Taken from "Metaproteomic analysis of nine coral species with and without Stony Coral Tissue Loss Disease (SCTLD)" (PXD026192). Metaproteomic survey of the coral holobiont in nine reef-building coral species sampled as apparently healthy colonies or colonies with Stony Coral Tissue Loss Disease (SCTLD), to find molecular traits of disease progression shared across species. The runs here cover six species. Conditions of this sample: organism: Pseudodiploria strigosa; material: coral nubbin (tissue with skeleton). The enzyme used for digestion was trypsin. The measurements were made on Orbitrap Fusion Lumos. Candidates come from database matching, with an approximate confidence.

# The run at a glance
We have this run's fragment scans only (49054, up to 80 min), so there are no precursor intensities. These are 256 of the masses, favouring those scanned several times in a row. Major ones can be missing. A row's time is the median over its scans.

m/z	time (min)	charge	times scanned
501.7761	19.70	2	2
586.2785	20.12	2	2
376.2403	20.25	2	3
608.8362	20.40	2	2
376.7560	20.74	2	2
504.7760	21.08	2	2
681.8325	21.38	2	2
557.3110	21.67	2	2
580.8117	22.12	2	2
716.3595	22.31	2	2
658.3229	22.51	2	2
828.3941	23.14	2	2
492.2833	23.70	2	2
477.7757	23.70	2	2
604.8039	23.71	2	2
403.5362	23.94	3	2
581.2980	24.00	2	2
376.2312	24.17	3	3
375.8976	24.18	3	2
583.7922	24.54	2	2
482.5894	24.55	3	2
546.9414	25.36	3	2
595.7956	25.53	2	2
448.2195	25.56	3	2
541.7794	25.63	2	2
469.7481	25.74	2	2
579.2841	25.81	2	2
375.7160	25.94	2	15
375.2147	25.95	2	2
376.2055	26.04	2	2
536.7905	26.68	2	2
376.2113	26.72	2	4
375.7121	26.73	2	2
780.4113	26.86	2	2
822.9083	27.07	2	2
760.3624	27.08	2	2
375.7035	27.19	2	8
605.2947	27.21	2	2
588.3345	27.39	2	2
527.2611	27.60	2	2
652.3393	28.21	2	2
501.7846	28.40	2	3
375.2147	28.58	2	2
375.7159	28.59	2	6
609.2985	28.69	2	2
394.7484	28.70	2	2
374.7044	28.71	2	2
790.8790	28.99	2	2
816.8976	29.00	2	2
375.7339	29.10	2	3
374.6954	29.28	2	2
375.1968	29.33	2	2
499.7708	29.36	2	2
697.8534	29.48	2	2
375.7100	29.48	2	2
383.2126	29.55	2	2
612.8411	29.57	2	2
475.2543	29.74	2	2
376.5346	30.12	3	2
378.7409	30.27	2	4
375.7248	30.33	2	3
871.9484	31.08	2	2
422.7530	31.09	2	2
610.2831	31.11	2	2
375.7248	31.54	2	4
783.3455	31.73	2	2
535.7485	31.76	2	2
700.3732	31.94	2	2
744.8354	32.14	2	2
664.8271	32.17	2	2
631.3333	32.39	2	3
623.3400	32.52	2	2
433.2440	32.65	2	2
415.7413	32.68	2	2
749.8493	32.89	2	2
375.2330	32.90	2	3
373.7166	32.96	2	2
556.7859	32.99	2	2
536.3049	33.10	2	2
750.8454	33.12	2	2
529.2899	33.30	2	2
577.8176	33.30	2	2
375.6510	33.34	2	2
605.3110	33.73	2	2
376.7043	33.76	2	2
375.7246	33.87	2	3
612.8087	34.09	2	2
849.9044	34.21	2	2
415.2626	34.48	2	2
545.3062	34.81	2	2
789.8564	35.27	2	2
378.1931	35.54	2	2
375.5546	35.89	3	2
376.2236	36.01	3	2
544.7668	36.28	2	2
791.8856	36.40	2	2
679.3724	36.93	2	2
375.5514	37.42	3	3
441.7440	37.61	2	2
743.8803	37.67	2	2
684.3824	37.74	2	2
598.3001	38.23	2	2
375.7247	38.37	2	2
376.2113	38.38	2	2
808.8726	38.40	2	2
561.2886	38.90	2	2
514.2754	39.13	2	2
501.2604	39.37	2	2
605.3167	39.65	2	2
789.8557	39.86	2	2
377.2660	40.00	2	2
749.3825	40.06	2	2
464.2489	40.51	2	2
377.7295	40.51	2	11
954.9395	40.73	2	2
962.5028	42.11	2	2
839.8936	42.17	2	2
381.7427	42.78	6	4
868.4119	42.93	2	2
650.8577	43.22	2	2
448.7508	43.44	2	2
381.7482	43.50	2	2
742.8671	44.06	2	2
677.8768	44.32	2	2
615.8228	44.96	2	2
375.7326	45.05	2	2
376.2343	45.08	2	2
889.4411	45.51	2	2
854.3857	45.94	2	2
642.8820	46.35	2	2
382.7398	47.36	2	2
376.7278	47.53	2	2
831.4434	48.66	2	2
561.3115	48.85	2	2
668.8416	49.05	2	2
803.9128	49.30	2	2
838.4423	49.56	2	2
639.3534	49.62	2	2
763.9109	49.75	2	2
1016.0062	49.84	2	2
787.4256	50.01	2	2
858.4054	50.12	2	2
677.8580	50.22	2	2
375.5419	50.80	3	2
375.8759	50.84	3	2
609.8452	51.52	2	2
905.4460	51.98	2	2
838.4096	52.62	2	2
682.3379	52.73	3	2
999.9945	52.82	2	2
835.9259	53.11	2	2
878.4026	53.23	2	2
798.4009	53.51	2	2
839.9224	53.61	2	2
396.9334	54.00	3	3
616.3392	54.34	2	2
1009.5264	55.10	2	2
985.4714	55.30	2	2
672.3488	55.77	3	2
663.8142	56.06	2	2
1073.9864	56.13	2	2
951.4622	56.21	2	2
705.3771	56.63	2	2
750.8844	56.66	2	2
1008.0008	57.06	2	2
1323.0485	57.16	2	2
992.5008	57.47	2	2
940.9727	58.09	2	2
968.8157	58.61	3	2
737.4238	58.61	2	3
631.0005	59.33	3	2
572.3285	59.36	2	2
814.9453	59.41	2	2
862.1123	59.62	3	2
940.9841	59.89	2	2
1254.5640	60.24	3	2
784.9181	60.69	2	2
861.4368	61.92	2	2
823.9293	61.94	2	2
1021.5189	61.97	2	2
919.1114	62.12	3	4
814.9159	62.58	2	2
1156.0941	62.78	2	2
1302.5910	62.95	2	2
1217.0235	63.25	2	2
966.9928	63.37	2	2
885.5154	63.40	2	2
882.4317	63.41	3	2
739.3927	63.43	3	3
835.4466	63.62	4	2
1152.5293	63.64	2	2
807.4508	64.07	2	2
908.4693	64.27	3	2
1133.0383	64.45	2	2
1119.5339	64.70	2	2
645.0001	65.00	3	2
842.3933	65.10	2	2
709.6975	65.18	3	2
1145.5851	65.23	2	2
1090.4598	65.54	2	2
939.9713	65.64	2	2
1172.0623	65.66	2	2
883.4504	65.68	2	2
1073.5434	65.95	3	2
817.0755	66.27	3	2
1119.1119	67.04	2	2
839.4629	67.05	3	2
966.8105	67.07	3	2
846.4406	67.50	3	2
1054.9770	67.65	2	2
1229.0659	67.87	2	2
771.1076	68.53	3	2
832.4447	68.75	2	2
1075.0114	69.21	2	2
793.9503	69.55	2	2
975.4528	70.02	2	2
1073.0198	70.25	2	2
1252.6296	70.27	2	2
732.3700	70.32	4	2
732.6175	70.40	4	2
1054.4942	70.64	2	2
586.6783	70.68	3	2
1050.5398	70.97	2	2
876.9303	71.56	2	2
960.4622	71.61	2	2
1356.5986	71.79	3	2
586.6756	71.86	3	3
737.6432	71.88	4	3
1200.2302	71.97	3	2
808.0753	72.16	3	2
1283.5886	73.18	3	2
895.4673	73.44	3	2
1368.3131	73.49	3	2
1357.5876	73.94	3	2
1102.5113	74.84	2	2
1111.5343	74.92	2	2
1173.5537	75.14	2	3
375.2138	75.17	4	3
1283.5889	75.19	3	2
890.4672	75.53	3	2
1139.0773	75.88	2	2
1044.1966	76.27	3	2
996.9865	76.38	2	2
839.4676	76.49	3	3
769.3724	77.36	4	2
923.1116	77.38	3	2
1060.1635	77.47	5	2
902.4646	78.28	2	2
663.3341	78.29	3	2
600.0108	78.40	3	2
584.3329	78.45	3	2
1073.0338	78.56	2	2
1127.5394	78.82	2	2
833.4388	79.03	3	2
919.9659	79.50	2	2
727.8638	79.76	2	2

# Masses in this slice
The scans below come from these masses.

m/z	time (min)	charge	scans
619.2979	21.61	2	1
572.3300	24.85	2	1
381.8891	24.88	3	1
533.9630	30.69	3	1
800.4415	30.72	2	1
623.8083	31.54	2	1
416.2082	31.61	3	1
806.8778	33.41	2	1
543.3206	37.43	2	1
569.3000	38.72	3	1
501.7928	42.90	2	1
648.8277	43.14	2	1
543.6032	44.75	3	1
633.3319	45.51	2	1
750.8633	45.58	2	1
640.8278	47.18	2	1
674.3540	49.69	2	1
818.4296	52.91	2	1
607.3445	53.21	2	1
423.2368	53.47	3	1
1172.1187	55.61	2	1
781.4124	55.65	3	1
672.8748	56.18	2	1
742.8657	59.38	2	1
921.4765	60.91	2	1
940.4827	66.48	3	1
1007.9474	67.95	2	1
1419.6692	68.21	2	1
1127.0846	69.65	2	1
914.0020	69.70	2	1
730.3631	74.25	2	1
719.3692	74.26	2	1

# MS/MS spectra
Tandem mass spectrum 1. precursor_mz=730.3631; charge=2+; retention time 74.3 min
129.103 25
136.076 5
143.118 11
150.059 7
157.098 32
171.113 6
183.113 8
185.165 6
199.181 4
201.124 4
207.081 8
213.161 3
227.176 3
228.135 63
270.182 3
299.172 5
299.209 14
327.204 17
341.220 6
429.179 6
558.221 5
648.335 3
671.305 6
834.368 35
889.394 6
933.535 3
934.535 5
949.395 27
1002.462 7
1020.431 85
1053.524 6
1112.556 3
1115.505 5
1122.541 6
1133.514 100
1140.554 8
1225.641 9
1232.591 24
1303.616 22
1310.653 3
Proposed peptide: GVAVIADYLESLGM, carrying a sodium ion in place of a proton (+21.982 Da) at an undetermined site - probable
Annotation: 150.06 [y1], 207.08 [y2], 558.22 [y5], 671.31 [y6], 834.37 [y7], 949.40 [y8], 1020.43 [y9], 1133.51 [y10], 1232.59 [y11], 1303.62 [y12], 157.10 [b2], 228.14 [b3], 327.20 [b4], 1053.52 [b10], 1140.55 [b11], 1310.65 [b13], 1115.51 [y10-H2O], 1122.54 [b11-H2O], 129.10 [a2], 299.21 [a4], 1112.56 [a11], 143.12 [internal-VA-CO], 171.11 [internal-VA], 183.11 [internal-SL-H2O], 185.17 [internal-VI-CO], 201.12 [internal-SL], 213.16 [internal-VI], 270.18 [internal-VAV], 136.08 [Imm-Y]

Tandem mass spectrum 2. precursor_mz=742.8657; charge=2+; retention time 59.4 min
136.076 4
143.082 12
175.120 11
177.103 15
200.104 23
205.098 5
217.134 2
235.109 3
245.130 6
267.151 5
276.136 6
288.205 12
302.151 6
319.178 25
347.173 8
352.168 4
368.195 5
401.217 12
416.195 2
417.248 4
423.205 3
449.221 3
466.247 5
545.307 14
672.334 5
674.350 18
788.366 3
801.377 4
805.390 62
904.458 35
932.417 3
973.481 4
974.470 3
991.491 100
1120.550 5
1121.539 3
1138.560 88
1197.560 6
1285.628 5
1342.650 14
Proposed peptide: AAGFFSVMEQEIR - secure
Annotation: 175.12 [y1], 288.21 [y2], 417.25 [y3], 545.31 [y4], 674.35 [y5], 805.39 [y6], 904.46 [y7], 991.49 [y8], 1138.56 [y9], 1285.63 [y10], 1342.65 [y11], 143.08 [b2], 200.10 [b3], 347.17 [b4], 788.37 [y6-NH3], 973.48 [y8-H2O], 974.47 [y8-NH3], 1120.55 [y9-H2O], 1121.54 [y9-NH3], 319.18 [a4], 177.10 [internal-GF-CO], 205.10 [internal-GF], 235.11 [internal-FS], 276.14 [internal-AGF], 352.17 [internal-GFF], 423.21 [internal-AGFF]

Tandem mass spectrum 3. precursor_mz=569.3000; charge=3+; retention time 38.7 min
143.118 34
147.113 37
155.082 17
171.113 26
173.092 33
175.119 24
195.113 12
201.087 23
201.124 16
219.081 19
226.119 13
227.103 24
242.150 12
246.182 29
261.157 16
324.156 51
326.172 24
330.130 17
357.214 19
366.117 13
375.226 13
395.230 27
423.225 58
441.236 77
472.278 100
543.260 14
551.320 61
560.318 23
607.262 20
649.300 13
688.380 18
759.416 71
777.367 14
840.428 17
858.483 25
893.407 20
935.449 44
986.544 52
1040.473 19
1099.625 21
Proposed peptide: VAM(+15.99)M(+15.99)AALGGVVQHYVK - probable
Annotation: 147.11 [y1], 246.18 [y2], 986.54 [y9], 1099.63 [y10], 171.11 [b2], 607.26 [b6], 777.37 [b8], 543.26 [b6-CH4SO], 143.12 [a2]

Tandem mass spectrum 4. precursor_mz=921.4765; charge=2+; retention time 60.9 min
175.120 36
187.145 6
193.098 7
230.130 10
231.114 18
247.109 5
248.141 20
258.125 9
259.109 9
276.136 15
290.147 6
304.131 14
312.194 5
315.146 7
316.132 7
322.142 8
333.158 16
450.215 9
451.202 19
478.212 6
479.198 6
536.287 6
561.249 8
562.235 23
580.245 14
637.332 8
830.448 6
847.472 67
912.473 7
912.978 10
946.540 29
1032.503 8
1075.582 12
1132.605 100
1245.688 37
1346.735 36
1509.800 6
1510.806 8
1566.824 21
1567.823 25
Proposed peptide: QFGYTIGEVPITFVDR - secure
Annotation: 175.12 [y1], 290.15 [y2], 536.29 [y4], 637.33 [y5], 847.47 [y7], 946.54 [y8], 1075.58 [y9], 1132.61 [y10], 1245.69 [y11], 1346.74 [y12], 1509.80 [y13], 1566.82 [y14], 276.14 [b2], 333.16 [b3], 830.45 [y7-NH3], 258.13 [b2-H2O], 259.11 [b2-NH3], 315.15 [b3-H2O], 316.13 [b3-NH3], 478.21 [b4-H2O], 479.20 [b4-NH3], 580.25 [b5-NH3], 248.14 [a2], 912.47 [precursor-H2O^2], 304.13 [internal-GYT-H2O], 312.19 [internal-PIT], 322.14 [internal-GYT], 912.98 [precursor-H2O^2 isotope], 1510.81 [y13 isotope], 1567.82 [y14 isotope]

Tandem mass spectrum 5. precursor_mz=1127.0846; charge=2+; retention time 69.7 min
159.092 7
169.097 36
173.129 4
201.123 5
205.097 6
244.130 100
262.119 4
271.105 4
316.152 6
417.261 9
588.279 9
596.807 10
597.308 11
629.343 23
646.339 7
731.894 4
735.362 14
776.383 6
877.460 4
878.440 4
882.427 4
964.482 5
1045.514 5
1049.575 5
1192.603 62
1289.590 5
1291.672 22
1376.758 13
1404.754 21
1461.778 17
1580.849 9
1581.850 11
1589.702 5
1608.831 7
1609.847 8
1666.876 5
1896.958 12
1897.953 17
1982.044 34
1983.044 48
Proposed peptide: FLRPDFTSLDVLGFGSSGIPAG - secure
Annotation: 244.13 [y3], 417.26 [b3], 629.34 [b5], 877.46 [b7], 1192.60 [b10], 1291.67 [b11], 646.34 [b11^2], 1404.75 [b12], 1461.78 [b13], 1896.96 [b18], 1376.76 [a12], 169.10 [internal-PA], 173.13 [internal-SL-CO], 201.12 [internal-SL], 205.10 [internal-GF], 262.12 [internal-GFG], 316.15 [internal-SLD], 1897.95 [b18 isotope]

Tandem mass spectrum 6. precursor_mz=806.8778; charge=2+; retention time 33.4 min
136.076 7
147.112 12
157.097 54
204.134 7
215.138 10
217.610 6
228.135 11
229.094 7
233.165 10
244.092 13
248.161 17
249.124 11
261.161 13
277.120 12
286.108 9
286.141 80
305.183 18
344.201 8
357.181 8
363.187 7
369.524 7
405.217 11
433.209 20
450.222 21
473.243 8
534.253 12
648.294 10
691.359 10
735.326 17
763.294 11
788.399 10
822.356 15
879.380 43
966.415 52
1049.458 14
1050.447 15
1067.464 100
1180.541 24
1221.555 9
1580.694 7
Proposed peptide: GVEFITSGSSNNESGK - secure
Annotation: 147.11 [y1], 204.13 [y2], 534.25 [y5], 648.29 [y6], 735.33 [y7], 822.36 [y8], 879.38 [y9], 966.42 [y10], 1067.46 [y11], 1180.54 [y12], 157.10 [b2], 286.14 [b3], 433.21 [b4], 1049.46 [y11-H2O], 1050.45 [y11-NH3], 215.14 [internal-IT], 229.09 [internal-NN], 233.17 [internal-FI-CO], 244.09 [internal-NE], 249.12 [internal-EF-CO], 261.16 [internal-FI], 277.12 [internal-EF]

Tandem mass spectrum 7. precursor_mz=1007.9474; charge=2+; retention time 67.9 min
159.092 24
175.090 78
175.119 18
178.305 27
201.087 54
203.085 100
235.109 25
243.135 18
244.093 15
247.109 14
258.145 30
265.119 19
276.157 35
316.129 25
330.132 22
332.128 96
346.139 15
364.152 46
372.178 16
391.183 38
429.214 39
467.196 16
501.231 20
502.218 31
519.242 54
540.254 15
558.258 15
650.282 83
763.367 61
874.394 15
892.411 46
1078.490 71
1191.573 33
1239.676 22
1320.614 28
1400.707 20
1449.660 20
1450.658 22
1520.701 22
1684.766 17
Proposed peptide: MAEYAEELWELMQDEK - secure
Annotation: 276.16 [y2], 391.18 [y3], 519.24 [y4], 650.28 [y5], 763.37 [y6], 892.41 [y7], 1078.49 [y8], 1191.57 [y9], 1320.61 [y10], 1449.66 [y11], 1520.70 [y12], 203.09 [b2], 332.13 [b3], 258.15 [y2-H2O], 501.23 [y4-H2O], 502.22 [y4-NH3], 874.39 [y7-H2O], 175.09 [a2], 201.09 [internal-AE], 235.11 [internal-YA], 243.14 [internal-EL], 244.09 [internal-QD], 316.13 [internal-WE], 330.13 [internal-AEE], 346.14 [internal-AEY-H2O], 364.15 [internal-AEY], 372.18 [internal-EEL], 429.21 [internal-ELW], 558.26 [internal-EELW], 159.09 [Imm-W], 1450.66 [y11 isotope]

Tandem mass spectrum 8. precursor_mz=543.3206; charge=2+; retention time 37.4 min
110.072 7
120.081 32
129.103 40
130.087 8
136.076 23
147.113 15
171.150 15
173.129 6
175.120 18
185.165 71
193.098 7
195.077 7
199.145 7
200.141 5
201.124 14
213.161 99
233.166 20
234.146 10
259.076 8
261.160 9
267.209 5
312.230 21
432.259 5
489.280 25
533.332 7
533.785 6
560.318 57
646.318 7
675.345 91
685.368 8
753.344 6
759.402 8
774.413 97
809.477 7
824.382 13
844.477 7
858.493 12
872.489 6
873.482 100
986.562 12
Proposed peptide: VLVVDAGGSLR - secure
Annotation: 175.12 [y1], 432.26 [y4], 489.28 [y5], 560.32 [y6], 675.35 [y7], 774.41 [y8], 873.48 [y9], 986.56 [y10], 213.16 [b2], 312.23 [b3], 185.17 [a2], 171.15 [internal-VV-CO], 173.13 [internal-SL-CO], 199.15 [internal-VV], 201.12 [internal-SL]

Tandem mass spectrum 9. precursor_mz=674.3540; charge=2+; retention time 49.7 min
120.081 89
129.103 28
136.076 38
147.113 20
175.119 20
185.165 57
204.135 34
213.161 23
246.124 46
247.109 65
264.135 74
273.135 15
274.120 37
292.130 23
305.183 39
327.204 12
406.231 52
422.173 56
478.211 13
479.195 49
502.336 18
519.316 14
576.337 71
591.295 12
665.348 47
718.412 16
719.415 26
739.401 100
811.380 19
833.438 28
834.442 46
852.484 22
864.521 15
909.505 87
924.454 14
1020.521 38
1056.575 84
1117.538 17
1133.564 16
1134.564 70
Proposed peptide: QYFGLYGLTTGK - secure
Annotation: 147.11 [y1], 204.14 [y2], 305.18 [y3], 406.23 [y4], 519.32 [y5], 576.34 [y6], 739.40 [y7], 852.48 [y8], 909.51 [y9], 1056.58 [y10], 292.13 [b2], 129.10 [y1-H2O], 274.12 [b2-H2O], 422.17 [b3-NH3], 478.21 [b4-H2O], 479.20 [b4-NH3], 591.30 [b5-H2O], 811.38 [b7-H2O], 264.14 [a2], 665.35 [precursor-H2O^2], 120.08 [Imm-F], 136.08 [Imm-Y]

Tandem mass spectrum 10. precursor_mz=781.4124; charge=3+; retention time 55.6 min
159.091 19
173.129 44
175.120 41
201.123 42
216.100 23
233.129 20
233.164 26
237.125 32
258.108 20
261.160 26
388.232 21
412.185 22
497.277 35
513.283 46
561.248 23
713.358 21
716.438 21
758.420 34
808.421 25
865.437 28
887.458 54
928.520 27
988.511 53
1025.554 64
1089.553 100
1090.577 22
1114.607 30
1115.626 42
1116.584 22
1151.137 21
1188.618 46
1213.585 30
Proposed peptide: DSPIAQVNISQVTTEQELVNR at M+1 - probable
Annotation: 175.12 [y1], 388.23 [y3], 758.42 [y6], 887.46 [y7], 988.51 [y8], 1089.55 [y9], 1188.62 [y10]

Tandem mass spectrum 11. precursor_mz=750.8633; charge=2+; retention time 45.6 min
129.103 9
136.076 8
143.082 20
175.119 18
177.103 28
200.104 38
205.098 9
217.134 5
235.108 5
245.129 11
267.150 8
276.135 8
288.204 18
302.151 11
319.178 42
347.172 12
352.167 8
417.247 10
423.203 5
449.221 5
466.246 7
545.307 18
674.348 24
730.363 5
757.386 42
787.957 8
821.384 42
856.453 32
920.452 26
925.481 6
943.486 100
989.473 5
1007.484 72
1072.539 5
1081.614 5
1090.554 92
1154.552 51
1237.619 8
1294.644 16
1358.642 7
Relative to scan 2, the neutral mass is about 16.00 Da heavier. Shared peaks include that scan's b2, b3, b4, y1, y2, y3, y4 and y5. Moved by the same mass: scan 2's y6 to 821.38, y7 to 920.45, y8 to 1007.48, y9 to 1154.55, y11 to 1358.64.
Proposed peptide: AAGFFSVM(+15.99)EQEIR - secure
Annotation: 175.12 [y1], 288.20 [y2], 417.25 [y3], 545.31 [y4], 674.35 [y5], 821.38 [y6], 920.45 [y7], 1007.48 [y8], 1154.55 [y9], 1358.64 [y11], 143.08 [b2], 200.10 [b3], 347.17 [b4], 757.39 [y6-CH4SO], 856.45 [y7-CH4SO], 943.49 [y8-CH4SO], 989.47 [y8-H2O], 1090.55 [y9-CH4SO], 1237.62 [y10-CH4SO], 1294.64 [y11-CH4SO], 319.18 [a4], 177.10 [internal-GF-CO], 205.10 [internal-GF], 235.11 [internal-FS], 276.14 [internal-AGF], 352.17 [internal-GFF], 423.20 [internal-AGFF]

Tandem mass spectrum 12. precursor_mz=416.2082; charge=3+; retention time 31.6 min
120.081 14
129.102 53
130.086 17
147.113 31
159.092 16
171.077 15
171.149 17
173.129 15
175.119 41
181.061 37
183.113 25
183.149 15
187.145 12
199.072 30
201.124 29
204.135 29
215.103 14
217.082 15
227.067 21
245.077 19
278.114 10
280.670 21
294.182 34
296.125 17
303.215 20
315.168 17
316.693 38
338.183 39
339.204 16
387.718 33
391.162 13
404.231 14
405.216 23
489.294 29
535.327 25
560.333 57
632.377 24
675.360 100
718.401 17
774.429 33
Proposed peptide: EDEVVDAWKR - secure
Annotation: 175.12 [y1], 303.22 [y2], 489.29 [y3], 560.33 [y4], 280.67 [y4^2], 675.36 [y5], 338.18 [y5^2], 774.43 [y6], 387.72 [y6^2], 245.08 [b2], 227.07 [b2-H2O], 217.08 [a2], 215.10 [internal-VD], 159.09 [Imm-W]

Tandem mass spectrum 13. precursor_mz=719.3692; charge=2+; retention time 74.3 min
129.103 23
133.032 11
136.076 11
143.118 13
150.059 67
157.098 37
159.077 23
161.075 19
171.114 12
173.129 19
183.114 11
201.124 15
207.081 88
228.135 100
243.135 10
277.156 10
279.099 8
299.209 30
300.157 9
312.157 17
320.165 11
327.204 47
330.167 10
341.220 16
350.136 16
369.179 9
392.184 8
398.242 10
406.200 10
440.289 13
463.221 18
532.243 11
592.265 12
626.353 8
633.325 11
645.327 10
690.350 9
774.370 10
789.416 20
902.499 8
Compared with scan 1, this peptide measures about 21.99 Da lighter. Recurring here: scan 1's b2, b3, b4, y1 and y2.
Proposed peptide: GVAVIADYLESLGM - secure
Annotation: 150.06 [y1], 207.08 [y2], 320.17 [y3], 157.10 [b2], 228.14 [b3], 327.20 [b4], 440.29 [b5], 626.35 [b7], 789.42 [b8], 902.50 [b9], 129.10 [a2], 299.21 [a4], 143.12 [internal-VA-CO], 171.11 [internal-VA], 173.13 [internal-SL-CO], 183.11 [internal-SL-H2O], 201.12 [internal-SL], 243.14 [internal-LE], 277.16 [internal-YL], 279.10 [internal-DY], 300.16 [internal-IAD], 312.16 [internal-LES-H2O], 330.17 [internal-LES], 350.14 [internal-ADY], 392.18 [internal-DYL], 406.20 [internal-YLE], 463.22 [internal-IADY], 136.08 [Imm-Y]

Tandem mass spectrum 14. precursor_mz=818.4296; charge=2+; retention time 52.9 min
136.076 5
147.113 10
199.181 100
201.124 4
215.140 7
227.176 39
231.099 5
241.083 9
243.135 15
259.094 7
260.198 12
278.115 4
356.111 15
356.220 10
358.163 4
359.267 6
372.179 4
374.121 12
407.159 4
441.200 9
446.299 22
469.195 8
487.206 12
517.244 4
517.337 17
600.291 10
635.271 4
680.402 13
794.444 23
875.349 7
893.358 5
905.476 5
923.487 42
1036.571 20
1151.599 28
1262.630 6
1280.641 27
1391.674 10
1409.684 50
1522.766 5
Proposed peptide: unidentified

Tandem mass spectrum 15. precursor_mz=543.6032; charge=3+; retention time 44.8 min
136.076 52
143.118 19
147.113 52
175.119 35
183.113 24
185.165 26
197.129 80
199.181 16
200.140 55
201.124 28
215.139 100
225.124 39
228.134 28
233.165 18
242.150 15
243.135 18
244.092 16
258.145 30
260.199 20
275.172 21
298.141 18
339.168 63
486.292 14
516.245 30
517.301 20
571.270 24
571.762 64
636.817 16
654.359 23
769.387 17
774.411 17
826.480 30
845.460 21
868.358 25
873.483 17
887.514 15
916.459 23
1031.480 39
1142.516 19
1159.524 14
Proposed peptide: ELNIQDFDHLEQK - secure
Annotation: 147.11 [y1], 275.17 [y2], 517.30 [y4], 654.36 [y5], 769.39 [y6], 916.46 [y7], 1031.48 [y8], 516.25 [y8^2], 636.82 [y10^2], 243.14 [b2], 258.15 [y2-NH3], 1142.52 [y9-NH3], 571.27 [y9-H2O^2], 571.76 [y9-NH3^2], 225.12 [b2-H2O], 339.17 [b3-H2O], 215.14 [a2], 200.14 [internal-LN-CO], 228.13 [internal-LN], 242.15 [internal-IQ], 244.09 [internal-QD]

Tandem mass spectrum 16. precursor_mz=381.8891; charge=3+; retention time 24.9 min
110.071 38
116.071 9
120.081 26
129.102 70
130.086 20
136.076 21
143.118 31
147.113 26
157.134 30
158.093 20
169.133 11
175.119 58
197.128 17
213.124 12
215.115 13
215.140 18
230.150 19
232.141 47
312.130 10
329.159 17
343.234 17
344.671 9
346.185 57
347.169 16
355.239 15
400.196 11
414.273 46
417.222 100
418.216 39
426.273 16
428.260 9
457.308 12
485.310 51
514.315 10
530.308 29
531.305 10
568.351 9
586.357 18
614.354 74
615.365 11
Proposed peptide: TKLAAELANGR - secure
Annotation: 175.12 [y1], 232.14 [y2], 346.19 [y3], 417.22 [y4], 530.31 [y5], 230.15 [b2], 343.23 [b3], 414.27 [b4], 485.31 [b5], 614.35 [b6], 158.09 [y1-NH3], 215.12 [y2-NH3], 329.16 [y3-NH3], 400.20 [y4-NH3], 213.12 [b2-NH3], 586.36 [a6]

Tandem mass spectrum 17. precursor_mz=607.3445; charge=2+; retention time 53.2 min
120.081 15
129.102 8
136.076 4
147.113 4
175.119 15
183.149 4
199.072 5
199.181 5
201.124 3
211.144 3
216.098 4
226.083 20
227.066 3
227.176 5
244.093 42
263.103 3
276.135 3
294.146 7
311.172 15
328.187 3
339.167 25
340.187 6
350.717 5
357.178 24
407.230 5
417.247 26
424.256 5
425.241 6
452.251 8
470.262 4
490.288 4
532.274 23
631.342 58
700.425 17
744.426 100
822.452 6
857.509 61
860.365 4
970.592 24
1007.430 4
Proposed peptide: ENLLLVDLER - secure
Annotation: 175.12 [y1], 417.25 [y3], 532.27 [y4], 631.34 [y5], 744.43 [y6], 857.51 [y7], 970.59 [y8], 244.09 [b2], 357.18 [b3], 470.26 [b4], 226.08 [b2-H2O], 227.07 [b2-NH3], 339.17 [b3-H2O], 452.25 [b4-H2O], 216.10 [a2], 199.18 [internal-LL-CO], 227.18 [internal-LL], 328.19 [internal-LVD]

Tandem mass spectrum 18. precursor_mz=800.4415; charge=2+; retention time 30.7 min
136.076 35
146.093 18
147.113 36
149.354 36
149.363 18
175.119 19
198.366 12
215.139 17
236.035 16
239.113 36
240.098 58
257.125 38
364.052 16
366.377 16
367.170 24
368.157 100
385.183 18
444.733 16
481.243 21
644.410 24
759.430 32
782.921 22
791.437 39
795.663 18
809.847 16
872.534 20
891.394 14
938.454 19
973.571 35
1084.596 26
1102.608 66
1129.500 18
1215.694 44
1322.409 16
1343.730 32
Proposed peptide: QQQIETLDQQLKK - secure
Annotation: 147.11 [y1], 644.41 [y5], 759.43 [y6], 872.53 [y7], 973.57 [y8], 1102.61 [y9], 1215.69 [y10], 257.13 [b2], 385.18 [b3], 1084.60 [y9-H2O], 239.11 [b2-H2O], 240.10 [b2-NH3], 367.17 [b3-H2O], 368.16 [b3-NH3], 481.24 [b4-NH3], 938.45 [b8-H2O], 791.44 [precursor-H2O^2], 215.14 [internal-TL]

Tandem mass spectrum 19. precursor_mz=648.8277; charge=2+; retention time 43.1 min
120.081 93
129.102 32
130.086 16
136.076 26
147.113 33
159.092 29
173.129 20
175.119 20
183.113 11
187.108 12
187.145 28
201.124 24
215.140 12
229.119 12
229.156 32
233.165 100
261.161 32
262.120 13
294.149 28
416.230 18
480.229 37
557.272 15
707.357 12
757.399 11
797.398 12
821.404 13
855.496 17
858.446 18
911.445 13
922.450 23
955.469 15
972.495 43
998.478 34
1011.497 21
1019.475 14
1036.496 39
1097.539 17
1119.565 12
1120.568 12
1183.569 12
Proposed peptide: IFNTNNLWM(+15.99)K - secure
Annotation: 147.11 [y1], 294.15 [y2], 480.23 [y3], 707.36 [y5], 821.40 [y6], 922.45 [y7], 1036.50 [y8], 1183.57 [y9], 261.16 [b2], 129.10 [y1-H2O], 130.09 [y1-NH3], 416.23 [y3-CH4SO], 757.40 [y6-CH4SO], 858.45 [y7-CH4SO], 972.50 [y8-CH4SO], 1019.48 [y8-NH3], 1119.57 [y9-CH4SO], 233.17 [a2], 262.12 [internal-FN], 120.08 [Imm-F], 159.09 [Imm-W], 1120.57 [y9-CH4SO isotope]

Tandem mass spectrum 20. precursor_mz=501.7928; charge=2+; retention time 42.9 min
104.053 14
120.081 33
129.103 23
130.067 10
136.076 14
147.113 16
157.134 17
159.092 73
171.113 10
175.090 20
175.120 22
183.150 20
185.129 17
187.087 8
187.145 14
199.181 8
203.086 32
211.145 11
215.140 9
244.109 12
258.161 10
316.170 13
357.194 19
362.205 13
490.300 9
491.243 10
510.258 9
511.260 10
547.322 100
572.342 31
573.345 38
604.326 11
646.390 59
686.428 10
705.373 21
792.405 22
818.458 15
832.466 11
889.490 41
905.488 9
Proposed peptide: LGWVGTLTR - secure
Annotation: 175.12 [y1], 490.30 [y4], 547.32 [y5], 646.39 [y6], 832.47 [y7], 889.49 [y8], 171.11 [b2], 357.19 [b3], 187.15 [internal-TL-CO], 215.14 [internal-TL], 244.11 [internal-GW], 159.09 [Imm-W]

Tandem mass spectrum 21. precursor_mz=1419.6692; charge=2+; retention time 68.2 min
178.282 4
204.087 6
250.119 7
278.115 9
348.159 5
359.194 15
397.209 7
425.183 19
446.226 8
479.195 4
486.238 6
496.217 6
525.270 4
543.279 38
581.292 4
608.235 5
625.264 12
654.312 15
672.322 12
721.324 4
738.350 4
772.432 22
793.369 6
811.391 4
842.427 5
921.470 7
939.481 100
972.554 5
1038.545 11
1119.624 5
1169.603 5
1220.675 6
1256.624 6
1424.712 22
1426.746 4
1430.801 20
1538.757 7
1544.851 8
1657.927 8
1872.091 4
Proposed peptide: NYFAEIEQSAFNPASMVPGIEPSPDK - secure
Annotation: 359.19 [y3], 446.23 [y4], 543.28 [y5], 672.32 [y6], 842.43 [y8], 939.48 [y9], 1038.55 [y10], 1256.62 [y12], 1424.71 [y14], 1538.76 [y15], 278.12 [b2], 425.18 [b3], 496.22 [b4], 625.26 [b5], 738.35 [b6], 525.27 [y5-H2O], 654.31 [y6-H2O], 921.47 [y9-H2O], 479.20 [b4-NH3], 608.24 [b5-NH3], 721.32 [b6-NH3], 250.12 [a2], 348.16 [internal-FAE], 397.21 [internal-PGIE], 486.24 [internal-PASMV], 581.29 [internal-PGIEPS]

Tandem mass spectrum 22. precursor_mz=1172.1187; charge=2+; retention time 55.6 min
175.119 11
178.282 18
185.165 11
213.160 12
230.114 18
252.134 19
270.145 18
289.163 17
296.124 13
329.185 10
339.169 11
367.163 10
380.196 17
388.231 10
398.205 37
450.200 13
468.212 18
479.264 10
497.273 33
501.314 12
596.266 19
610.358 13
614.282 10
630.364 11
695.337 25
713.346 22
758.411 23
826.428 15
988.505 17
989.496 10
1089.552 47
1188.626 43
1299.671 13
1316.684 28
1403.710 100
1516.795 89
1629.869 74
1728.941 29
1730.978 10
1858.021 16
Proposed peptide: DSPIAQVNISQVTTEQELVNR at M+2 - probable
Annotation: 175.12 [y1], 289.16 [y2], 388.23 [y3], 501.31 [y4], 630.36 [y5], 758.41 [y6], 988.51 [y8], 1089.55 [y9], 1188.63 [y10], 1316.68 [y11], 1403.71 [y12], 1516.80 [y13], 185.17 [internal-LV-CO], 213.16 [internal-LV]

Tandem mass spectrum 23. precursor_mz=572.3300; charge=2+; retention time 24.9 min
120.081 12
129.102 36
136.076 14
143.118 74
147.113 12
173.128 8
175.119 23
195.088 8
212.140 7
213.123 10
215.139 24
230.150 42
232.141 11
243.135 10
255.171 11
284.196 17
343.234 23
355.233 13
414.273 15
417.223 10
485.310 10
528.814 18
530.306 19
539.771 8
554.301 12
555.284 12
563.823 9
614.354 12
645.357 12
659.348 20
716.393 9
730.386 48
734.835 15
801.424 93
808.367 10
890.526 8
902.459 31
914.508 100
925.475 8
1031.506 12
The same neutral mass as scan 16, at another charge and at about the same time. Recurring here: that scan's b3, b4, b5, b6, y1, y2, y4 and y5.
Proposed peptide: TKLAAELANGR - secure
Annotation: 175.12 [y1], 232.14 [y2], 417.22 [y4], 530.31 [y5], 659.35 [y6], 730.39 [y7], 801.42 [y8], 914.51 [y9], 230.15 [b2], 343.23 [b3], 414.27 [b4], 485.31 [b5], 614.35 [b6], 212.14 [b2-H2O], 213.12 [b2-NH3], 215.14 [internal-EL-CO], 243.14 [internal-EL]

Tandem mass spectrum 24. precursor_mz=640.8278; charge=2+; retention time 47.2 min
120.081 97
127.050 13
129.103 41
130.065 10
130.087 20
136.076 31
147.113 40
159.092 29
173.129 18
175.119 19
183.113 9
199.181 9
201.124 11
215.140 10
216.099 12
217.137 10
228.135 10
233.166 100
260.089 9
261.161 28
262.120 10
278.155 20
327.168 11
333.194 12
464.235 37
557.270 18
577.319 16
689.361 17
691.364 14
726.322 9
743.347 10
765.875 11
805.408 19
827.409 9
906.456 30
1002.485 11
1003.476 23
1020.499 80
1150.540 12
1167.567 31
Against scan 19, this peptide measures about 16.00 Da lighter. The peaks in common include that scan's b2 and y1. Shifted by that mass: that scan's y2 to 278.16, y3 to 464.24, y5 to 691.36, y6 to 805.41, y7 to 906.46.
Proposed peptide: IFNTNNLWMK - secure
Annotation: 147.11 [y1], 278.16 [y2], 464.24 [y3], 577.32 [y4], 691.36 [y5], 805.41 [y6], 906.46 [y7], 1020.50 [y8], 1167.57 [y9], 261.16 [b2], 129.10 [y1-H2O], 130.09 [y1-NH3], 1002.49 [y8-H2O], 1003.48 [y8-NH3], 1150.54 [y9-NH3], 233.17 [a2], 216.10 [internal-NT], 228.14 [internal-NL], 262.12 [internal-FN], 120.08 [Imm-F], 159.09 [Imm-W]

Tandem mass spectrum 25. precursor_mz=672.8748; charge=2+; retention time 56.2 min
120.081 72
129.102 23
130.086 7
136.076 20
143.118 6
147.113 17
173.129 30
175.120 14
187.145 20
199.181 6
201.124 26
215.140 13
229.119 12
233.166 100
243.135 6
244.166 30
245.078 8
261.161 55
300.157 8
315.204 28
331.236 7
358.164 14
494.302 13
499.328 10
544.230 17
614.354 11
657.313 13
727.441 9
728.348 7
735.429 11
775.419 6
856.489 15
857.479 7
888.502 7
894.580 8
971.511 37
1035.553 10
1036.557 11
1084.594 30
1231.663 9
Proposed peptide: IFIDEIDAIAPK - uncertain or IFIDELDAIAPK - outside chance or LFIDEIDAIAPK - outside chance
Annotation (best match): 147.11 [y1], 244.17 [y2], 315.20 [y3], 499.33 [y5], 614.35 [y6], 727.44 [y7], 856.49 [y8], 971.51 [y9], 1084.59 [y10], 1231.66 [y11], 261.16 [b2], 129.10 [y1-H2O], 130.09 [y1-NH3], 233.17 [a2], 201.12 [internal-ID-CO], 215.14 [internal-EI-CO], 229.12 [internal-ID], 243.14 [internal-EI], 245.08 [internal-DE], 300.16 [internal-IDA], 358.16 [internal-IDE], 120.08 [Imm-F]

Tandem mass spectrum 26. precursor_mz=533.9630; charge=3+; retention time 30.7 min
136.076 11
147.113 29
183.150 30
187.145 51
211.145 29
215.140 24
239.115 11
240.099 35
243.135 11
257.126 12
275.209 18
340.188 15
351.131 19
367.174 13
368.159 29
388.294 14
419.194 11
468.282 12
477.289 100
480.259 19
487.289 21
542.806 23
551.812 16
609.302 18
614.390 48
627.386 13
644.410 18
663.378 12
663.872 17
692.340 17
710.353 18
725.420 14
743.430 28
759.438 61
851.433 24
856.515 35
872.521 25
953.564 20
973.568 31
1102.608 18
The same neutral mass as scan 18, at another charge and at about the same time. Shared peaks include scan 18's b2, y1, y5, y6, y7, y8 and y9.
Proposed peptide: QQQIETLDQQLKK - secure
Annotation: 147.11 [y1], 275.21 [y2], 388.29 [y3], 644.41 [y5], 759.44 [y6], 872.52 [y7], 973.57 [y8], 487.29 [y8^2], 1102.61 [y9], 551.81 [y9^2], 257.13 [b2], 627.39 [y5-NH3], 542.81 [y9-H2O^2], 663.38 [y11-H2O^2], 663.87 [y11-NH3^2], 239.12 [b2-H2O], 240.10 [b2-NH3], 367.17 [b3-H2O], 368.16 [b3-NH3], 480.26 [b4-H2O], 609.30 [b5-H2O], 710.35 [b6-H2O], 187.15 [internal-TL-CO], 215.14 [internal-TL], 243.14 [internal-IE]

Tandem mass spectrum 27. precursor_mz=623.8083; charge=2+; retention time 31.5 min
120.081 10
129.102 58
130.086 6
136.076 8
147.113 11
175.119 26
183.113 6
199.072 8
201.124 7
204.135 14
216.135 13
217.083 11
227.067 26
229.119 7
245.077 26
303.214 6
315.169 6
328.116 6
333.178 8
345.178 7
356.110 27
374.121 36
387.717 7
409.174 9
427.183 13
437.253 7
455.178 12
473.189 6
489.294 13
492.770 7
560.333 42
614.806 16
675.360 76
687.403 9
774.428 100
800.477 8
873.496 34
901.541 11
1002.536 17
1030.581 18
Same neutral mass as scan 12, in a different charge state and at about the same time. The peaks in common include scan 12's b2, y1, y2, y3, y4, y5, y6 and y6^2.
Proposed peptide: EDEVVDAWKR - secure
Annotation: 175.12 [y1], 303.21 [y2], 489.29 [y3], 560.33 [y4], 675.36 [y5], 774.43 [y6], 387.72 [y6^2], 873.50 [y7], 437.25 [y7^2], 1002.54 [y8], 245.08 [b2], 374.12 [b3], 473.19 [b4], 492.77 [y8-H2O^2], 227.07 [b2-H2O], 356.11 [b3-H2O], 455.18 [b4-H2O], 217.08 [a2], 614.81 [precursor-H2O^2], 201.12 [internal-EV-CO], 229.12 [internal-EV]

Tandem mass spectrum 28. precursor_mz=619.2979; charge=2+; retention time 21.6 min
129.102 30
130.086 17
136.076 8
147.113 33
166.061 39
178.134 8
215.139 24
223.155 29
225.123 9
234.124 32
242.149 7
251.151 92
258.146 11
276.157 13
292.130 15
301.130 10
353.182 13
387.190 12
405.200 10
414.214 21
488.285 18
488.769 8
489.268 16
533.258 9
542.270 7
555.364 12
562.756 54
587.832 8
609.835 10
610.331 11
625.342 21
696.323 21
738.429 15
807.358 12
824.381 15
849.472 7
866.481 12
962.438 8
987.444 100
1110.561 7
Proposed peptide: LHYQYQEEK - secure
Annotation: 147.11 [y1], 276.16 [y2], 405.20 [y3], 533.26 [y4], 696.32 [y5], 824.38 [y6], 987.44 [y7], 562.76 [y8^2], 251.15 [b2], 414.21 [b3], 542.27 [b4], 962.44 [b7], 129.10 [y1-H2O], 130.09 [y1-NH3], 258.15 [y2-H2O], 387.19 [y3-H2O], 807.36 [y6-NH3], 223.16 [a2], 292.13 [internal-YQ], 301.13 [internal-HY], 136.08 [Imm-Y]

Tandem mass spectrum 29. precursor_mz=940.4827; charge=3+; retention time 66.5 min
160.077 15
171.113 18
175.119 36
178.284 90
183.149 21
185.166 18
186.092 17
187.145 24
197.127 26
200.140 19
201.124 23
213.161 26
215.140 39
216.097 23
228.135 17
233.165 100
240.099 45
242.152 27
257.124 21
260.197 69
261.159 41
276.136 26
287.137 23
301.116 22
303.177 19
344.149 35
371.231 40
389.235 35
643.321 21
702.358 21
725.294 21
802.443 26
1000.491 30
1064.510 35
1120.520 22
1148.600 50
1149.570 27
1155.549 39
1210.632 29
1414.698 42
Proposed peptide: not identified

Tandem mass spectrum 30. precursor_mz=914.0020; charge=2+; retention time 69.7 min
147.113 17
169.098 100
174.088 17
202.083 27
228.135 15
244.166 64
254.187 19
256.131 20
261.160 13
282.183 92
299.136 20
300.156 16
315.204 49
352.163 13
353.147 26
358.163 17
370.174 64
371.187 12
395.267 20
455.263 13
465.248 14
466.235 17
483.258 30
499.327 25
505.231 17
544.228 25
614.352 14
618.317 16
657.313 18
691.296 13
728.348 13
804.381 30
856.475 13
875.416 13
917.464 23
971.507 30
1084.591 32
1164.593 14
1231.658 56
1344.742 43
Proposed peptide: NSPAIIFIDEIDAIAPK - favoured or NSPAILFIDEIDAIAPK - outside chance
Annotation (best match): 147.11 [y1], 244.17 [y2], 315.20 [y3], 499.33 [y5], 614.35 [y6], 856.48 [y8], 1084.59 [y10], 1231.66 [y11], 1344.74 [y12], 202.08 [b2], 299.14 [b3], 370.17 [b4], 483.26 [b5], 352.16 [b4-H2O], 353.15 [b4-NH3], 465.25 [b5-H2O], 466.24 [b5-NH3], 174.09 [a2], 455.26 [a5], 169.10 [internal-PA], 256.13 [internal-SPA], 261.16 [internal-IF], 282.18 [internal-PAI], 300.16 [internal-IDA], 358.16 [internal-IDE], 395.27 [internal-PAII], 505.23 [internal-FIDE]

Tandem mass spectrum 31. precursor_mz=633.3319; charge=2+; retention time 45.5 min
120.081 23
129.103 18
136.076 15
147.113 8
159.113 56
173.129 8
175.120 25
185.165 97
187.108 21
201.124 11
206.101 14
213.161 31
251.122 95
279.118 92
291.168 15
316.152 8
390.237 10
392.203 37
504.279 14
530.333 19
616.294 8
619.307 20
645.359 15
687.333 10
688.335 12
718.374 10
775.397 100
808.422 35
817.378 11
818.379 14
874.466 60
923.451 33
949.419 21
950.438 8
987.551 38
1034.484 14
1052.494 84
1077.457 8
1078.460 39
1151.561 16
Proposed peptide: MFLESQELLR - favoured
Annotation: 175.12 [y1], 530.33 [y4], 874.47 [y7], 987.55 [y8], 279.12 [b2], 392.20 [b3], 251.12 [a2], 120.08 [Imm-F]

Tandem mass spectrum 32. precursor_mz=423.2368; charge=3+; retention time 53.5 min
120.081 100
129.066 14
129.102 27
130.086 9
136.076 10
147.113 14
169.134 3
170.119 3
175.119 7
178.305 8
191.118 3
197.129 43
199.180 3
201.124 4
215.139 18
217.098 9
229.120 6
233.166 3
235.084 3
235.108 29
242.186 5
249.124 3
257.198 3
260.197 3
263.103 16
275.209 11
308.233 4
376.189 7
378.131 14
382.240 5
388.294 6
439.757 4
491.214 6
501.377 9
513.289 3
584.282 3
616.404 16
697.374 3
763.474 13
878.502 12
Proposed peptide: EIFDFDLLKK - secure
Annotation: 147.11 [y1], 275.21 [y2], 388.29 [y3], 501.38 [y4], 616.40 [y5], 763.47 [y6], 382.24 [y6^2], 878.50 [y7], 439.76 [y7^2], 513.29 [y8^2], 129.10 [y1-H2O], 130.09 [y1-NH3], 257.20 [y2-H2O], 215.14 [a2], 201.12 [internal-DL-CO], 229.12 [internal-DL], 235.11 [internal-FD-CO], 242.19 [internal-LK], 263.10 [internal-FD], 376.19 [internal-IFD], 378.13 [internal-DFD], 491.21 [internal-DFDL], 120.08 [Imm-F]

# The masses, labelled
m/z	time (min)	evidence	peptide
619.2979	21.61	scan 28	LHYQYQEEK
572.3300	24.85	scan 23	TKLAAELANGR
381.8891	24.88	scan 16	TKLAAELANGR
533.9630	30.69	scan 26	QQQIETLDQQLKK
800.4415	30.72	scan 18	QQQIETLDQQLKK
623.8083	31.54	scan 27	EDEVVDAWKR
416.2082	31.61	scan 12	EDEVVDAWKR
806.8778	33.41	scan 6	GVEFITSGSSNNESGK
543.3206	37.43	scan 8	VLVVDAGGSLR
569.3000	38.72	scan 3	VAM(+15.99)M(+15.99)AALGGVVQHYVK
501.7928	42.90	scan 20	LGWVGTLTR
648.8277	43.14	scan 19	IFNTNNLWM(+15.99)K
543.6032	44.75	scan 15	ELNIQDFDHLEQK
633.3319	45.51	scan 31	MFLESQELLR (uncertain)
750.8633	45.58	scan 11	AAGFFSVM(+15.99)EQEIR
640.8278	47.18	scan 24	IFNTNNLWMK
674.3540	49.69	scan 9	QYFGLYGLTTGK
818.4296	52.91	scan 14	unknown
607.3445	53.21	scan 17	ENLLLVDLER
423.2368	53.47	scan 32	EIFDFDLLKK
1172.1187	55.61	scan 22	DSPIAQVNISQVTTEQELVNR at M+2
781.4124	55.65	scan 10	DSPIAQVNISQVTTEQELVNR at M+1
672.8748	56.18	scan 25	IFIDEIDAIAPK (I or L uncertain)
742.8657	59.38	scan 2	AAGFFSVMEQEIR
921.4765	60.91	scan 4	QFGYTIGEVPITFVDR
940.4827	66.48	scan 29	unknown
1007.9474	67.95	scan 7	MAEYAEELWELMQDEK
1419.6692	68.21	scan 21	NYFAEIEQSAFNPASMVPGIEPSPDK
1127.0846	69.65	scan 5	FLRPDFTSLDVLGFGSSGIPAG
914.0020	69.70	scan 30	NSPAIIFIDEIDAIAPK (I or L uncertain)
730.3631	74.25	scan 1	GVAVIADYLESLGM with a sodium ion in place of a proton (+21.982 Da) (unlocalised)
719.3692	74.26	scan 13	GVAVIADYLESLGM